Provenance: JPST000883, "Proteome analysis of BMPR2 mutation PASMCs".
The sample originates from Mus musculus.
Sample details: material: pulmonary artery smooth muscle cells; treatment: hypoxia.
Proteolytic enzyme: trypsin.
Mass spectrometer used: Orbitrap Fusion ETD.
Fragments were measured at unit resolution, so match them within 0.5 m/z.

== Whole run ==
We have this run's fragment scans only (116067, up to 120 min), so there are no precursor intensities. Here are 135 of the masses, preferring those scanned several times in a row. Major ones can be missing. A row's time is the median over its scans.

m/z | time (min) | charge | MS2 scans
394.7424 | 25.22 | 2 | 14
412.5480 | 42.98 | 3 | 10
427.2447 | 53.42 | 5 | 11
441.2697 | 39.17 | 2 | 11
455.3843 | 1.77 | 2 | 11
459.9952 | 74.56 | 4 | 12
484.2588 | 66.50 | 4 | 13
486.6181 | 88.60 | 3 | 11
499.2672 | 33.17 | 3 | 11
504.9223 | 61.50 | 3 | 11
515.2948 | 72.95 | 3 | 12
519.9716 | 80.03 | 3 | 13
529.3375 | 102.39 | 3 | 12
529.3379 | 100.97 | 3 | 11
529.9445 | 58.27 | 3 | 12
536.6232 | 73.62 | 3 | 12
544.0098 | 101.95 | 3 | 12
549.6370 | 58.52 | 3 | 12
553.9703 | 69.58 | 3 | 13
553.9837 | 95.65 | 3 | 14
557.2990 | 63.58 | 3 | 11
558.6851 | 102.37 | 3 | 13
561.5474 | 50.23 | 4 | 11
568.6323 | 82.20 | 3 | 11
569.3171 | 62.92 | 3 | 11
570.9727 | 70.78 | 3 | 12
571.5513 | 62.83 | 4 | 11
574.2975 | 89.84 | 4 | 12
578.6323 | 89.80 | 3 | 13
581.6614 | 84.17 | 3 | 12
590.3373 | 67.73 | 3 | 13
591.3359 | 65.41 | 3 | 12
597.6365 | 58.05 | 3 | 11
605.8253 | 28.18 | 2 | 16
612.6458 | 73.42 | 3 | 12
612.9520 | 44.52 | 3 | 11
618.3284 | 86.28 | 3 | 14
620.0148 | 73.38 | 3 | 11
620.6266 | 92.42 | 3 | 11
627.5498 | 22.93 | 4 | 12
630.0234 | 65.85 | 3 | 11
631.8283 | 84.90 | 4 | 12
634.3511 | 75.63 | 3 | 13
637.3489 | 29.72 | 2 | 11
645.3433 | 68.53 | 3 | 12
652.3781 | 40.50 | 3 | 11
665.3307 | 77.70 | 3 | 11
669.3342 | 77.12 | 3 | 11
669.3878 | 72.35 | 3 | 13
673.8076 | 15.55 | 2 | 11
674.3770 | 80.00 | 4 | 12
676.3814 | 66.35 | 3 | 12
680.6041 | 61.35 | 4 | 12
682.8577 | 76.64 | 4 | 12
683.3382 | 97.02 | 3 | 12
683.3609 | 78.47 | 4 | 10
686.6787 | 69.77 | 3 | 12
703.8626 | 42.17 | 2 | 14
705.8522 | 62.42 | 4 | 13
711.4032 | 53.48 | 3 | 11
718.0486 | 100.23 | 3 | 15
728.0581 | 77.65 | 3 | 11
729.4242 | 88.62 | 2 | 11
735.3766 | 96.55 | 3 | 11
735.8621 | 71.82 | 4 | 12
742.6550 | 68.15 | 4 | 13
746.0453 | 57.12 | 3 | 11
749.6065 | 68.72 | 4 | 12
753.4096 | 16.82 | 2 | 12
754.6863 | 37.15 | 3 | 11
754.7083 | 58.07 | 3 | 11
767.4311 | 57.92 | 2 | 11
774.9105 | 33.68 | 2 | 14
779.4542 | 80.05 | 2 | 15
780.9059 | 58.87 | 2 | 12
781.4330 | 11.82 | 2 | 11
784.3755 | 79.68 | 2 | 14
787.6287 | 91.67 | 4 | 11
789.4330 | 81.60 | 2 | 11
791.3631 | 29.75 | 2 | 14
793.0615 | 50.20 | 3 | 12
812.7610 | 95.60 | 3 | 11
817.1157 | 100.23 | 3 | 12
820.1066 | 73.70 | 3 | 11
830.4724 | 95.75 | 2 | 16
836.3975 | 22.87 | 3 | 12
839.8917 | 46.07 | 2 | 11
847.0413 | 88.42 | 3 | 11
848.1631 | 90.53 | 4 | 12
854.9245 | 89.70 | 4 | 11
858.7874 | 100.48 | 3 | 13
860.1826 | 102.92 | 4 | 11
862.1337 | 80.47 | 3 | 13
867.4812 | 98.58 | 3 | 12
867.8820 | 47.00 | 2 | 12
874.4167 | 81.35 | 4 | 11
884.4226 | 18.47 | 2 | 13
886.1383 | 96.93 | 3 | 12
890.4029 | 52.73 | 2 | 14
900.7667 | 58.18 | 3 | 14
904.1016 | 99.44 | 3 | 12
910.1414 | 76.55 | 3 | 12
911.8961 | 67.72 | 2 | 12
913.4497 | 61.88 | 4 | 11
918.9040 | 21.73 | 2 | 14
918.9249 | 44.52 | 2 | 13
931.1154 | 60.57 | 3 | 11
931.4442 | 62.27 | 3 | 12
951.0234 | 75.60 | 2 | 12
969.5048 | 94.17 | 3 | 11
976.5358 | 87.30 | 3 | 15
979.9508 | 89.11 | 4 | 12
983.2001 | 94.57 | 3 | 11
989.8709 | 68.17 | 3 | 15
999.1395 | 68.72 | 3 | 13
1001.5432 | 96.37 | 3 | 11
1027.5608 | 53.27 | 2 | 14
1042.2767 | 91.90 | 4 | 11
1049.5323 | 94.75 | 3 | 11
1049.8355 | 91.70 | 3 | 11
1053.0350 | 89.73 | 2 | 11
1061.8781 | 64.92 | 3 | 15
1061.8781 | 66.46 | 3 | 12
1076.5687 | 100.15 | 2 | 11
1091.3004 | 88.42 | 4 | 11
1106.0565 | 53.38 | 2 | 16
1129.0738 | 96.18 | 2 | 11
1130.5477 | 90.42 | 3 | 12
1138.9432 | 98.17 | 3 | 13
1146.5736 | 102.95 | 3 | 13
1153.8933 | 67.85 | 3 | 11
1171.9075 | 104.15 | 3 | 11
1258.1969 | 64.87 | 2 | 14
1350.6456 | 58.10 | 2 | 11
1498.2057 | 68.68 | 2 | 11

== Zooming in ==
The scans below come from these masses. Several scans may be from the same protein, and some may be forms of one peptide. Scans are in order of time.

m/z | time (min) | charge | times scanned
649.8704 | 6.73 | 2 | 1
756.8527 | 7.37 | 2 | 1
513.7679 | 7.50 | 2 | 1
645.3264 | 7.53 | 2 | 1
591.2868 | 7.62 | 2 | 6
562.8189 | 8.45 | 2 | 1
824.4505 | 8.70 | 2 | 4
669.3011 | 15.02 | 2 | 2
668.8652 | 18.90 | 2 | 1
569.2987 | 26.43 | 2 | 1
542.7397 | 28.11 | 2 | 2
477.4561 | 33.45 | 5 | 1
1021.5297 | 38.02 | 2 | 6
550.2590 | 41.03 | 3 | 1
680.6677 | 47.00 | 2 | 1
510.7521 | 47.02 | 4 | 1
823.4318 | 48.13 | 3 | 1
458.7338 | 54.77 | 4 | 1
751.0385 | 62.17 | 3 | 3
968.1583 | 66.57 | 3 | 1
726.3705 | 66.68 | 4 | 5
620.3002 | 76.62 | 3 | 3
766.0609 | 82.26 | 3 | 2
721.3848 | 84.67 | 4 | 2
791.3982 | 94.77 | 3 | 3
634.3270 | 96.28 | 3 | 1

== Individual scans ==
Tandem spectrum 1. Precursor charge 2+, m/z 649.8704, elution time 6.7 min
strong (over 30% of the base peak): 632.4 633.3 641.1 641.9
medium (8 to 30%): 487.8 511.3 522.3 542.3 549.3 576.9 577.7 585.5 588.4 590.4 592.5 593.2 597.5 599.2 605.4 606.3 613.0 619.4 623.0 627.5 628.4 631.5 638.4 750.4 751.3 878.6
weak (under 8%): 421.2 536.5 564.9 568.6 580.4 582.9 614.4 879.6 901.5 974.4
Assigned peaks: 750.4: y7; 878.6: y8 +K; 549.3: b5; 628.4: b6-H2O; 641.1: parent-H2O^2+; 879.6: y8 iso1
Call: LLGHKPSQHGPK
Estimated confidence: probable, 90%
Alternatives: none
Protein: Ubiquitin carboxyl-terminal hydrolase 30 (Usp30, Q3UN04)

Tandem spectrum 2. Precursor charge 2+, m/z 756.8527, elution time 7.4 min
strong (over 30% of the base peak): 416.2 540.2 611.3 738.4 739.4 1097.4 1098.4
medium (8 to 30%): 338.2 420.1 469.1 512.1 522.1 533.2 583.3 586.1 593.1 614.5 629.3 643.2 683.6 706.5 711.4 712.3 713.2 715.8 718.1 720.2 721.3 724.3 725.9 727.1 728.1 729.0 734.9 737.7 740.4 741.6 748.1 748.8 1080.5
Assigned peaks: 416.2: y4; 586.1: y10^2+; 1097.4: b9; 1080.5: b9-NH3; 748.1: parent-H2O^2+; 1098.4: b9 iso1
Call: RGEQC[+57.0215]IHTDSGPR
Estimated confidence: probable, 90%
Alternatives: none
Protein: Neurogenic locus notch homolog protein 2 (Notch2, O35516)

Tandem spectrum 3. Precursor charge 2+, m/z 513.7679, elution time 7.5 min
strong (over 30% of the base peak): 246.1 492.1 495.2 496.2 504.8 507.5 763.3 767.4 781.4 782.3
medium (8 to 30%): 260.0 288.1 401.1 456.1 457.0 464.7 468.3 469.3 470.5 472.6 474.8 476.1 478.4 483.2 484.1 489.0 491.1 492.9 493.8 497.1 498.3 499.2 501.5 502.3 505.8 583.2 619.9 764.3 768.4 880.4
Assigned peaks: 246.1: y2 +VK; 767.4: y6; 260.0: b2 +MK; 781.4: b6; 880.4: b7 +V; 763.3: b6-H2O; 504.8: parent-H2O^2+; 764.3: b6-H2O iso1; 768.4: y6 iso1; 782.3: b6 iso1
Call: MKYDKDVK
Estimated confidence: probable, 95%
Alternatives: none
Protein: Translocation protein SEC62 (Sec62, Q8BU14)

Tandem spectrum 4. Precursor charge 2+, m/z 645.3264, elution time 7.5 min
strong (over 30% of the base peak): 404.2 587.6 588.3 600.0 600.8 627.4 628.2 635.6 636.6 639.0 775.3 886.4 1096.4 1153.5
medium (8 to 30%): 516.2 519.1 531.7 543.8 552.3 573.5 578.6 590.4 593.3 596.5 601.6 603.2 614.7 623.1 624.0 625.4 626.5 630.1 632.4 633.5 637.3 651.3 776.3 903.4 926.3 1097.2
Assigned peaks: 404.2: y4; 519.1: y5 +D; 775.3: y7 +QQ; 903.4: y8 +K; 552.3: y10^2+ +SL; 886.4: b8; 625.4: b6-H2O; 636.6: parent-H2O^2+; 776.3: y7 iso1
Call: DASLKQQDTGAR
Estimated confidence: confident, 99%
Alternatives: none
Protein: Epiplakin (Eppk1, Q8R0W0)

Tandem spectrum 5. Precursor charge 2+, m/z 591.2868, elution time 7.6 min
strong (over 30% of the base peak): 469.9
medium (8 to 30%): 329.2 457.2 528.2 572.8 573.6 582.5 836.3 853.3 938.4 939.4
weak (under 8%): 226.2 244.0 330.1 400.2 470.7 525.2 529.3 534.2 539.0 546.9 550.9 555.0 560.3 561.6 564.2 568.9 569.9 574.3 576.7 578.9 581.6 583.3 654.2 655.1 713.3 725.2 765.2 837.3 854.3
Assigned peaks: 329.2: y3 +PGR; 400.2: y4 +A; 457.2: y5 +G; 528.2: y6 +A; 713.3: y8 +NA; 938.4: y10 +PQ; 469.9: y10^2+; 534.2: y11^2+ +E; 244.0: b2 +NE; 583.3: b5 +PQN; 654.2: b6 +A; 725.2: b7 +A; 853.3: b9 +GA; 765.2: b8-NH3; 836.3: b9-NH3; 582.5: parent-H2O^2+; 529.3: y6 iso1; 655.1: b6 iso1; 837.3: b9-NH3 iso1; 854.3: b9 iso1; 939.4: y10 iso1
Call: NEPQNAAGAPGR
Estimated confidence: confident, 99%
Alternatives: none
Protein: Ras-related protein Rab-5C (Rab5c, P35278)

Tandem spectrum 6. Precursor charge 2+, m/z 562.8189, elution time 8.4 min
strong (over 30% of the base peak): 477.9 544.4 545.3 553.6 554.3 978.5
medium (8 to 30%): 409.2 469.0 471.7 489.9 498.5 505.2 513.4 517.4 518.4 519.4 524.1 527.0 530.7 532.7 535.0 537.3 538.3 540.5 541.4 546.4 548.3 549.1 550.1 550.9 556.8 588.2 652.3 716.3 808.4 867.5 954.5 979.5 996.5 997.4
Assigned peaks: 409.2: y3 +YVK; 537.3: y4 +K; 652.3: y5 +D; 867.5: y7 +SK; 954.5: y8 +S; 477.9: y8^2+; 588.2: b6; 716.3: b7 +K; 978.5: b9 +YV; 553.6: parent-H2O^2+; 538.3: y4 iso1; 979.5: b9 iso1
Call: GLSSKDKYVK
Estimated confidence: confident, 99%
Alternatives: none
Protein: Extended synaptotagmin-1 (Esyt1, Q3U7R1)

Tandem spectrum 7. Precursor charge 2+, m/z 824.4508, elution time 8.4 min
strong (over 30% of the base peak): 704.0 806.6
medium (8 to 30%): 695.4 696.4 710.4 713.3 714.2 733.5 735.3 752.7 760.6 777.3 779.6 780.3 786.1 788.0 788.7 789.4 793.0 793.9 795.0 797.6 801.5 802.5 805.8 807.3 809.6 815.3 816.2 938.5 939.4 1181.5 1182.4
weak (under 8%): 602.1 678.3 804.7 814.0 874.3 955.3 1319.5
Relative to scan 5, this peptide measures about 466.33 Da heavier. Shared peaks include that scan's y8 and y10. Moved by the same mass: that scan's b2 to 710.4 (b6 here), b9 to 1319.5 (b13 here).
Assigned peaks: 713.3: y8; 938.5: y10 +PQ; 1181.5: y12 +NE; 704.0: y14^2+ +PK; 760.6: y15^2+ +L; 710.4: b6; 807.3: b7 +P; 1319.5: b13; 789.4: b7-H2O; 815.3: parent-H2O^2+; 714.2: y8 iso1; 939.4: y10 iso1
Call: KLPKNEPQNAAGAPGR
Estimated confidence: probable, 90%
Alternatives: none
Protein: Ras-related protein Rab-5C (Rab5c, P35278)

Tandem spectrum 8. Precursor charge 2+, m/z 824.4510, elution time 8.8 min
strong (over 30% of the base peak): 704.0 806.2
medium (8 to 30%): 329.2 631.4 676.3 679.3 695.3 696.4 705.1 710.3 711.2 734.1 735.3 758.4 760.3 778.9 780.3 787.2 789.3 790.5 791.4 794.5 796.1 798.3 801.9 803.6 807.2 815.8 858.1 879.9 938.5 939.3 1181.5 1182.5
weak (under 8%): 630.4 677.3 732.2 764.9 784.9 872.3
The same precursor as scan 7 and at about the same time. The peaks in common include that scan's b6, y10, y12, y14^2+ and y15^2+.
Assigned peaks: 329.2: y3 +PGR; 938.5: y10; 1181.5: y12 +NE; 704.0: y14^2+ +PK; 760.3: y15^2+ +L; 710.3: b6; 789.3: b7-H2O; 711.2: b6 iso1; 939.3: y10 iso1; 1182.5: y12 iso1
Call: KLPKNEPQNAAGAPGR
Estimated confidence: probable, 90%
Alternatives: none
Protein: Ras-related protein Rab-5C (Rab5c, P35278)

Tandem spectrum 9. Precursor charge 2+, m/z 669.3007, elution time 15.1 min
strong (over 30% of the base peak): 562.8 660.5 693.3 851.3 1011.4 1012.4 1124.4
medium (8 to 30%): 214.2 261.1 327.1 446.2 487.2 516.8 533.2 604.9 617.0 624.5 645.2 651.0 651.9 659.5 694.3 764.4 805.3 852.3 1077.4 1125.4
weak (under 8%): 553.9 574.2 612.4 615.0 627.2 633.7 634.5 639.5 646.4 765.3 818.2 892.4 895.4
Assigned peaks: 261.1: y3 +GGK; 446.2: y5 +GQ; 533.2: y6 +S; 693.3: y7 +C[+57.0215]; 764.4: y8 +A; 851.3: y9 +S; 1011.4: y10 +C[+57.0215]; 1124.4: y11 +L; 562.8: y11^2+; 612.4: y12^2+ +V; 214.2: b2 +NV; 327.1: b3 +L; 487.2: b4 +C[+57.0215]; 574.2: b5 +S; 645.2: b6 +A; 805.3: b7 +C[+57.0215]; 892.4: b8 +S; 1077.4: b10 +GQ; 553.9: y11-H2O^2+; 627.2: b6-H2O; 660.5: parent-H2O^2+; 694.3: y7 iso1; 765.3: y8 iso1; 852.3: y9 iso1; 1012.4: y10 iso1; 1125.4: y11 iso1
Call: NVLC[+57.0215]SAC[+57.0215]SGQGGK
Estimated confidence: confident, 99%
Alternatives: none
Protein: DnaJ homolog subfamily A member 2 (Dnaja2, Q9QYJ0)

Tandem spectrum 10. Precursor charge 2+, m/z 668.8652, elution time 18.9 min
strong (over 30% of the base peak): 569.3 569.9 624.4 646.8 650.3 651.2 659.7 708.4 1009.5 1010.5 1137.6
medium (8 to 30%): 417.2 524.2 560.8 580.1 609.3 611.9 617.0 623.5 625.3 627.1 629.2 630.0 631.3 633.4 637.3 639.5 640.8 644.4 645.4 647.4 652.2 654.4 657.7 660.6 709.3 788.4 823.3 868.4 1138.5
Assigned peaks: 524.2: y4; 637.3: y5 +L; 708.4: y6 +A; 823.3: y7 +D; 1009.5: y9 +GE; 1137.6: y10 +K; 569.3: y10^2+; 633.4: y11^2+ +K; 629.2: b6; 659.7: parent-H2O^2+; 709.3: y6 iso1; 1010.5: y9 iso1; 1138.5: y10 iso1
Call: AKKGEDALFTTR
Estimated confidence: confident, 99%
Alternatives: none
Protein: Translocation protein SEC62 (Sec62, Q8BU14)

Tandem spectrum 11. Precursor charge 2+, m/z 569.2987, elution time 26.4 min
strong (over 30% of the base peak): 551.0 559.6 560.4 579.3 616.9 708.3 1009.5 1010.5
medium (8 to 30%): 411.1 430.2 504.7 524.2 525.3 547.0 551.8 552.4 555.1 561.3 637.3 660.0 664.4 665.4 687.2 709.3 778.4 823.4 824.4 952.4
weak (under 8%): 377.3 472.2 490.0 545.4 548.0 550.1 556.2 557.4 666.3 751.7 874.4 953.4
Relative to scan 10, this peptide measures about 199.13 Da lighter. Shared peaks include scan 10's y4, y5, y6, y7 and y9. Shifted by that mass: that scan's b6 to 430.2 (b4 here).
Assigned peaks: 377.3: y3 +TTR; 524.2: y4 +F; 637.3: y5 +L; 708.3: y6 +A; 823.4: y7 +D; 952.4: y8 +E; 1009.5: y9 +G; 430.2: b4; 560.4: parent-H2O^2+; 525.3: y4 iso1; 709.3: y6 iso1; 824.4: y7 iso1; 953.4: y8 iso1; 1010.5: y9 iso1
Call: KGEDALFTTR
Estimated confidence: confident, 99%
Alternatives: none
Protein: Translocation protein SEC62 (Sec62, Q8BU14)

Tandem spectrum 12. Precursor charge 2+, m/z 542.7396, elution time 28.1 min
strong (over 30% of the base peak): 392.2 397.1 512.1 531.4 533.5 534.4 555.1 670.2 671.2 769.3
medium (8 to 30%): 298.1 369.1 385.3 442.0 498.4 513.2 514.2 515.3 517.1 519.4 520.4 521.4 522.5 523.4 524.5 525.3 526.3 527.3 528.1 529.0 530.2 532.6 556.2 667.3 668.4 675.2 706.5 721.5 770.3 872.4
Assigned peaks: 392.2: y3 +CNR; 555.1: y4 +Y; 670.2: y5 +D; 769.3: y6 +V; 385.3: y6^2+; 530.2: b5; 298.1: b3-H2O; 397.1: b4-H2O; 675.2: b6-H2O; 533.5: parent-H2O^2+; 556.2: y4 iso1; 671.2: y5 iso1; 770.3: y6 iso1
Call: ESVVDYCNR
Estimated confidence: confident, 99%
Alternatives: none
Protein: Translocation protein SEC62 (Sec62, Q8BU14)

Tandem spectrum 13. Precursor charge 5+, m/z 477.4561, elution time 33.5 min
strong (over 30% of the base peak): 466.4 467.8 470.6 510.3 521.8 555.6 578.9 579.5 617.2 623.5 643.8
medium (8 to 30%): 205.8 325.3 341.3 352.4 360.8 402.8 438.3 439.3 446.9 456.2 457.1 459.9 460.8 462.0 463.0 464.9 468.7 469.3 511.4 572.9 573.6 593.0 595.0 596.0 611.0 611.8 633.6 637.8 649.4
Assigned peaks: 521.8: y13^3+; 555.6: y14^3+ +T; 617.2: y16^3+ +NA; 341.3: b3 +LRA; 438.3: b4 +P; 649.4: b6 +PN; 325.3: b6^2+; 360.8: b7^2+ +A; 467.8: b9^2+ +TL
Call: LRAPPNATLEHFYQTSGKQPK
Estimated confidence: probable, 90%
Alternatives: none
Protein: Ceramide synthase 2 (Cers2, Q924Z4)

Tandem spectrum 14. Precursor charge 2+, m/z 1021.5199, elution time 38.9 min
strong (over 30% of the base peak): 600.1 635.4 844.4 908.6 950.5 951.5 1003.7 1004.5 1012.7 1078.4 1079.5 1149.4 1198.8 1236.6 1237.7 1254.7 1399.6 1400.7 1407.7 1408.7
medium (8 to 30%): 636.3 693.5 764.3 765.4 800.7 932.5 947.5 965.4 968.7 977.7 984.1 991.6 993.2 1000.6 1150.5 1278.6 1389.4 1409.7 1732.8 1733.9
Assigned peaks: 635.4: y5; 764.3: y6 +E; 950.5: y8 +GE; 1078.4: y9 +K; 1149.4: y10 +A; 1236.6: y11 +S; 1399.6: y12 +Y; 800.7: y14^2+ +SL; 908.6: y16^2+ +ES; 965.4: y17^2+ +L; 1278.6: b12; 1407.7: b13 +E; 1732.8: b16 +PVE; 932.5: y8-H2O; 1012.7: parent-H2O^2+; 636.3: y5 iso1; 951.5: y8 iso1; 1079.5: y9 iso1; 1150.5: y10 iso1; 1400.7: y12 iso1; 1408.7: b13 iso1; 1733.9: b16 iso1
Call: ILESSLYSAKGEEPVEYK
Estimated confidence: confident, 99%
Alternatives: none
Protein: Integrin alpha-5 (Itga5, P11688)

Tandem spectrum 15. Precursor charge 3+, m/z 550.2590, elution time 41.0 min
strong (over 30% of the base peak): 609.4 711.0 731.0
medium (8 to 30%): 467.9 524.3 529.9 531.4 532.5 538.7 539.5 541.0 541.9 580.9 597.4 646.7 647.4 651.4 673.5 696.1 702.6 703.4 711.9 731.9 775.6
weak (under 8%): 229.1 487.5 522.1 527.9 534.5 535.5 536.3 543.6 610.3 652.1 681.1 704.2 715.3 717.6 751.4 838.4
Assigned peaks: 467.9: y8^2+; 524.3: y9^2+ +L; 673.5: y12^2+ +QGL; 731.0: y13^2+ +D; 531.4: y14^3+ +M; 715.3: b7; 580.9: y10^2+ or b11^2+; 609.4: y11^2+ or b12^2+
Call: GMDQGLLGMC[+57.0215]PGEKR
Estimated confidence: probable, 90%
Alternatives: none
Protein: Peptidyl-prolyl cis-trans isomerase FKBP10 (Fkbp10, Q61576)

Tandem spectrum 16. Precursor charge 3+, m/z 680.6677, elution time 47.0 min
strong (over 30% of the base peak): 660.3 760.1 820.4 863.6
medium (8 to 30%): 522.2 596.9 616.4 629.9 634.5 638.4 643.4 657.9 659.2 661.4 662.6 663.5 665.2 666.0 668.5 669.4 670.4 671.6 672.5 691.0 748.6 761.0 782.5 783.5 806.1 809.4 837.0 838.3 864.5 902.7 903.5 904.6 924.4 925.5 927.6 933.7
Assigned peaks: 809.4: y6; 924.4: y7 +D; 634.5: y10^2+ +SQK; 691.0: y11^2+ +I; 748.6: y12^2+ +D; 806.1: y13^2+ +D; 863.6: y14^2+ +D; 927.6: y15^2+ +K; 660.3: b5; 616.4: b10^2+; 820.4: b13^2+ +MYN; 933.7: b15^2+ +II; 661.4: b5 iso1; 925.5: y7 iso1
Call: WKDDDISQKDMYNIIR
Estimated confidence: confident, 99%
Alternatives: none
Protein: Holocytochrome c-type synthase (Hccs, P53702)

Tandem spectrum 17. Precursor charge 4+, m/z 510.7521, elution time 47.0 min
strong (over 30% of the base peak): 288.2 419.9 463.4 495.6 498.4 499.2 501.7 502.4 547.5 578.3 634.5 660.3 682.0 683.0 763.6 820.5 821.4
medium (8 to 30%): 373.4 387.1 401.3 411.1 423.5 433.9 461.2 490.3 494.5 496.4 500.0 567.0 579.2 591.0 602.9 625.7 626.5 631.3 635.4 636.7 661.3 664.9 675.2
The same neutral mass as scan 16, at another charge and at about the same time. The peaks in common include that scan's b5, b13^2+ and y10^2+.
Assigned peaks: 288.2: y2 +IR; 401.3: y3 +I; 591.0: y9^2+; 634.5: y10^2+ +S; 423.5: y10^3+; 461.2: y11^3+ +I; 660.3: b5; 387.1: b6^2+ +I; 682.0: b11^2+; 763.6: b12^2+ +Y; 820.5: b13^2+ +N; 547.5: b13^3+; 661.3: b5 iso1
Call: WKDDDISQKDMYNIIR
Estimated confidence: confident, 99%
Alternatives: none
Protein: Holocytochrome c-type synthase (Hccs, P53702)

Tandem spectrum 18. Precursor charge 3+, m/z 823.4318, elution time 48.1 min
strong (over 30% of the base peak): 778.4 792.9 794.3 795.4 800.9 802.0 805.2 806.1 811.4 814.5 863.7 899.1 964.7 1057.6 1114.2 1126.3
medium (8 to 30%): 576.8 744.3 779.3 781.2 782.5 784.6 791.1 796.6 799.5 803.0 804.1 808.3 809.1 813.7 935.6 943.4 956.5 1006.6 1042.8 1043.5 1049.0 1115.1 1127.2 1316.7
Assigned peaks: 956.5: y9; 576.8: y11^2+ +PV; 863.7: y16^2+; 899.1: y17^2+ +A; 964.7: y18^2+ +M; 1057.6: y19^2+ +W; 1114.2: y20^2+ +L; 814.5: b7; 1316.7: b11; 792.9: b14^2+ +PVA; 1126.3: b20^2+; 796.6: b7-H2O
Call: LKLWMAAMQQDPVASSHKIDAK
Estimated confidence: probable, 90%
Alternatives: none
Protein: Glutathione S-transferase omega-1 (Gsto1, O09131)

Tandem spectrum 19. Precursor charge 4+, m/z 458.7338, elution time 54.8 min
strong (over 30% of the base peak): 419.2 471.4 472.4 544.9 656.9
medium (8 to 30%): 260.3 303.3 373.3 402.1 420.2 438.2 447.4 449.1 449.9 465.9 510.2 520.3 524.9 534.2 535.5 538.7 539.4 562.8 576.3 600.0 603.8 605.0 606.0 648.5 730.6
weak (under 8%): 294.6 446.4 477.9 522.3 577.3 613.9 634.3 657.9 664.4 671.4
Assigned peaks: 260.3: y2 +LK; 373.3: y3 +I; 520.3: y4 +F; 634.3: y5 +N; 471.4: y11^3+; 544.9: y13^3+ +YG; 477.9: b8^2+; 535.5: b9^2+ +D; 600.0: b10^2+ +E; 656.9: b11^2+ +N; 730.6: b12^2+ +F; 522.3: a5
Call: SIYGEKFEDENFILK
Estimated confidence: probable, 90%
Alternatives: none
Protein: Peptidyl-prolyl cis-trans isomerase A (Ppia, P17742)

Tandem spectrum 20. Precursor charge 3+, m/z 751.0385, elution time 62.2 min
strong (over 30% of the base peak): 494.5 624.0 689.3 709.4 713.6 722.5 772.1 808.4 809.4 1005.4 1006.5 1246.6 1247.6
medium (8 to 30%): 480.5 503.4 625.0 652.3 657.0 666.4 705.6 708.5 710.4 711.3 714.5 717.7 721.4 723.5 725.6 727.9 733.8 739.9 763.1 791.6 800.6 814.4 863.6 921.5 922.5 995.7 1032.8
Assigned peaks: 652.3: y6; 709.4: y7 +G; 808.4: y8 +V; 921.5: y9 +I; 1246.6: y12 +PDL; 624.0: y12^2+; 705.6: y13^2+ +Y; 733.8: y14^2+ +G; 1005.4: b10; 503.4: b10^2+; 722.5: b14^2+; 772.1: b15^2+ +V; 800.6: b16^2+ +G; 995.7: b20^2+; 657.0: b13-H2O^2+; 763.1: b15-H2O^2+; 710.4: y7 iso1; 809.4: y8 iso1; 922.5: y9 iso1; 1006.5: b10 iso1; 1247.6: y12 iso1
Call: GGRDLDGNGYPDLIVGSFGVDK
Estimated confidence: probable, 90%
Alternatives: none
Protein: Integrin alpha-5 (Itga5, P11688)

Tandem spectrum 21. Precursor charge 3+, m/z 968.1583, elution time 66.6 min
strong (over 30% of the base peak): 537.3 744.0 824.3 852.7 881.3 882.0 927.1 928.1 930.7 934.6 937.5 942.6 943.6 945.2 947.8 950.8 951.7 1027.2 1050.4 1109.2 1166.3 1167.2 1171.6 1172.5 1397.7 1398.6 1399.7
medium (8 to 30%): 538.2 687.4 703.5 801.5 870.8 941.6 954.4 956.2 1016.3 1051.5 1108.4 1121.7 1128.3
Assigned peaks: 801.5: y7; 1171.6: y11; 927.1: y17^2+; 1027.2: y19^2+ +EA; 1108.4: y20^2+ +Y; 1166.3: y21^2+ +D; 852.7: y23^3+ +SH; 687.4: b6; 1050.4: b9 +YEA; 930.7: b17^2+ or y25^3+; 1172.5: y11 iso1
Call: LFSSHDYEAPQEITLGANKVIEGLDR
Estimated confidence: probable, 90%
Alternatives: none
Protein: Peptidyl-prolyl cis-trans isomerase FKBP10 (Fkbp10, Q61576)

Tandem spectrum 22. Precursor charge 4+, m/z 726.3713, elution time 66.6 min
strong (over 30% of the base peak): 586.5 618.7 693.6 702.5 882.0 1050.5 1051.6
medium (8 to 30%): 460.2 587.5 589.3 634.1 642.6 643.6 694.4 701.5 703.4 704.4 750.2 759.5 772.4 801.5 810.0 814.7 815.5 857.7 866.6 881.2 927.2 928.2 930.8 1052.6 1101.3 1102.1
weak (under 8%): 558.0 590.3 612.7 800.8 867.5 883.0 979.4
Same neutral mass as scan 21, in a different charge state and at about the same time. Shared peaks include scan 21's b9, y7 and y17^2+.
Assigned peaks: 460.2: y4; 589.3: y5 +E; 702.5: y6 +I; 801.5: y7 +V; 558.0: y10^2+ +ANK; 586.5: y11^2+ +G; 693.6: y13^2+ +TL; 750.2: y14^2+ +I; 814.7: y15^2+ +E; 927.2: y17^2+ +PQ; 618.7: y17^3+; 979.4: b8; 1050.5: b9 +A; 759.5: b13^2+; 810.0: b14^2+ +T; 866.6: b15^2+ +L; 1051.6: b19^2+; 1101.3: b20^2+ +V; 800.8: b14-H2O^2+; 857.7: b15-H2O^2+; 930.8: b17^2+ or y25^3+; 590.3: y5 iso1; 703.4: y6 iso1
Call: LFSSHDYEAPQEITLGANKVIEGLDR
Estimated confidence: confident, 99%
Alternatives: none
Protein: Peptidyl-prolyl cis-trans isomerase FKBP10 (Fkbp10, Q61576)

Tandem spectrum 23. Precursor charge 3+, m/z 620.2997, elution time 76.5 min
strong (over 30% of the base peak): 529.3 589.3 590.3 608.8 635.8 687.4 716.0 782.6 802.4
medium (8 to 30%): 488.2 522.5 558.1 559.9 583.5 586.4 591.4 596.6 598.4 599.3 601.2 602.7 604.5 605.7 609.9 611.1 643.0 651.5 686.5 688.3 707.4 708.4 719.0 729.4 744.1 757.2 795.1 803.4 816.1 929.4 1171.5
Assigned peaks: 488.2: y4; 589.3: y5 +T; 802.4: y7 +NV; 522.5: y9^2+ +LK; 651.5: y11^2+ +EE; 716.0: y12^2+ +E; 558.1: b5; 816.1: b7 +EE; 929.4: b8 +L; 529.3: b9^2+ +K; 1171.5: b10 +N; 586.4: b10^2+; 635.8: b11^2+ +V; 686.5: b12^2+ +T; 590.3: y5 iso1; 803.4: y7 iso1
Call: C[+39.9949]GDLEEELKNVTNNLK
Estimated confidence: likely, 70%
Alternatives: none
Protein: Tropomyosin alpha-4 chain (Tpm4, Q6IRU2), if the peptide is right

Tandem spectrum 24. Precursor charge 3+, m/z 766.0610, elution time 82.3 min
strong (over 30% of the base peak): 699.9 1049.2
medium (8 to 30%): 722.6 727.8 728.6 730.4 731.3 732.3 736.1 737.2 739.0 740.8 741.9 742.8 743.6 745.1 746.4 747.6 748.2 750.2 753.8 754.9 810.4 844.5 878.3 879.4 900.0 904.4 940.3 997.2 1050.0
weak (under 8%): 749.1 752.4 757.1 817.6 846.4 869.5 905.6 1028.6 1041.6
Assigned peaks: 878.3: y16^2+; 753.8: y14^2+ or b14^2+
Call: ELVAEFTLTDNSANTTTSLLR
Estimated confidence: possible, 60%
Alternatives: none
Protein: HEAT repeat-containing protein 5B (Heatr5b, Q8C547), if the peptide is right

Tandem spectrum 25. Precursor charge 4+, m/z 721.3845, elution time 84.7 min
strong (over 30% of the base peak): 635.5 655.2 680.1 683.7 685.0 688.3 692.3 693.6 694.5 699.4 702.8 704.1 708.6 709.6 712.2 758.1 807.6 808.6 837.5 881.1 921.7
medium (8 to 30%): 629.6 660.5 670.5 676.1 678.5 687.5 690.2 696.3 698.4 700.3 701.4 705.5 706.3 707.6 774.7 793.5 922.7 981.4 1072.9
Assigned peaks: 629.6: y12^2+; 708.6: y14^2+ +GT; 758.1: y15^2+ +V; 807.6: y16^2+ +V; 921.7: y18^2+ +DI
Call: DQLSVLDNGVDIVVGTPGRLDDLVSTGK
Estimated confidence: probable, 90%
Alternatives: none
Protein: ATP-dependent RNA helicase DDX1 (Ddx1, Q91VR5)

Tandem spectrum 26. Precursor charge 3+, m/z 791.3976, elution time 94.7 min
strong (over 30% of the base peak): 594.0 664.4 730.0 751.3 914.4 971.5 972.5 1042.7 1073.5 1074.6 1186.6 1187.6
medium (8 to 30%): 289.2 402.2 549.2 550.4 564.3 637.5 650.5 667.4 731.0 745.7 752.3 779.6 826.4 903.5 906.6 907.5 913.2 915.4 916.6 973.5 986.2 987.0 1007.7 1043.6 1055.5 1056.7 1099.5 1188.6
Assigned peaks: 289.2: y2 +NR; 402.2: y3 +I; 549.2: y4 +F; 664.4: y5 +D; 751.3: y6 +S; 914.4: y7 +Y; 971.5: y8 +G; 1099.5: y9 +Q; 650.5: y11^2+ +LS; 1056.7: y19^2+; 1073.5: b10; 637.5: b12^2+ +LS; 730.0: b14^2+ +QG; 986.2: b18^2+; 1042.7: b19^2+ +I; 1055.5: b10-H2O; 594.0: b11^2+ or y10^2+; 903.5: b17-H2O^2+ or b8; 1186.6: b11 or y10; 752.3: y6 iso1; 915.4: y7 iso1; 972.5: y8 iso1; 1074.6: b10 iso1
Call: FLVLDEADGLLSQGYSDFINR
Estimated confidence: confident, 99%
Alternatives: none
Protein: ATP-dependent RNA helicase DDX1 (Ddx1, Q91VR5)

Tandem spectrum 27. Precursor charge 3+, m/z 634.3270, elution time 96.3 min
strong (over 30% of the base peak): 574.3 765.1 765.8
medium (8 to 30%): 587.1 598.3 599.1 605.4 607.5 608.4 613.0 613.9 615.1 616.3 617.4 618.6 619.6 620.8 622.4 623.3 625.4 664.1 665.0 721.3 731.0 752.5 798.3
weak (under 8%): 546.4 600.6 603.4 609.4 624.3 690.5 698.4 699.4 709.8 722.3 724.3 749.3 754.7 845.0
Assigned peaks: no ion series assigned
Call: unassigned

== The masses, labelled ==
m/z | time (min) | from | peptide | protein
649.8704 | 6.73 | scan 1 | LLGHKPSQHGPK | Usp30
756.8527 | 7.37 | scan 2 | RGEQC[+57.0215]IHTDSGPR | Notch2
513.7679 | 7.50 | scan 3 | MKYDKDVK | Sec62
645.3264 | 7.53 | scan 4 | DASLKQQDTGAR | Eppk1
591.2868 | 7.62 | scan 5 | NEPQNAAGAPGR | Rab5c
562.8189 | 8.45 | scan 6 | GLSSKDKYVK | Esyt1
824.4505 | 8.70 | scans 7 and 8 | KLPKNEPQNAAGAPGR | Rab5c
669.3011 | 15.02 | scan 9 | NVLC[+57.0215]SAC[+57.0215]SGQGGK | Dnaja2
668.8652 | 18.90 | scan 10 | AKKGEDALFTTR | Sec62
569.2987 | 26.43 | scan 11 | KGEDALFTTR | Sec62
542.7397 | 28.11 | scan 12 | ESVVDYCNR | Sec62
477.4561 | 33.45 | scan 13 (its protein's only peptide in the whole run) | LRAPPNATLEHFYQTSGKQPK | Cers2 (rests on one peptide)
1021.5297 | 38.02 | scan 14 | ILESSLYSAKGEEPVEYK | Itga5
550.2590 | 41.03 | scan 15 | GMDQGLLGMC[+57.0215]PGEKR | Fkbp10
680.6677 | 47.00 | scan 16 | WKDDDISQKDMYNIIR | Hccs
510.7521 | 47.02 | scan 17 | WKDDDISQKDMYNIIR | Hccs
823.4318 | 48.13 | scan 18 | LKLWMAAMQQDPVASSHKIDAK | Gsto1
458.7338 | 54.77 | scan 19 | SIYGEKFEDENFILK | Ppia
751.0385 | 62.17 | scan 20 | GGRDLDGNGYPDLIVGSFGVDK | Itga5
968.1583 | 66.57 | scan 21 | LFSSHDYEAPQEITLGANKVIEGLDR | Fkbp10
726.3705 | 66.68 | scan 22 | LFSSHDYEAPQEITLGANKVIEGLDR | Fkbp10
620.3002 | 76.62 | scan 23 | C[+39.9949]GDLEEELKNVTNNLK (uncertain) | Tpm4, if the peptide is right
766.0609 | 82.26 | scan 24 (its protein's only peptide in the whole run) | ELVAEFTLTDNSANTTTSLLR (uncertain) | Heatr5b, if the peptide is right (rests on one peptide)
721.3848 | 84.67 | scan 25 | DQLSVLDNGVDIVVGTPGRLDDLVSTGK | Ddx1
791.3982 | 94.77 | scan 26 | FLVLDEADGLLSQGYSDFINR | Ddx1
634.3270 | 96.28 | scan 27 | not assigned | -

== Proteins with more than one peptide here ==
- Scans 3, 10, 11 and 12: 4 peptides of Translocation protein SEC62 (Sec62, Q8BU14). These scans cover residues 64-84 and 100-107 of its 398 residues.
- Scans 5, 7 and 8: 2 peptides of Ras-related protein Rab-5C (Rab5c, P35278). These scans cover residues 181-196 of its 216 residues.
- Scans 14 and 20: 2 peptides of Integrin alpha-5 (Itga5, P11688). These scans cover residues 123-140 and 465-486 of its 1053 residues.
- Scans 15, 21 and 22: 2 peptides of Peptidyl-prolyl cis-trans isomerase FKBP10 (Fkbp10, Q61576). These scans cover residues 212-226 and 415-440 of its 581 residues.
- Scans 25 and 26: 2 peptides of ATP-dependent RNA helicase DDX1 (Ddx1, Q91VR5). These scans cover residues 331-358 and 366-386 of its 740 residues.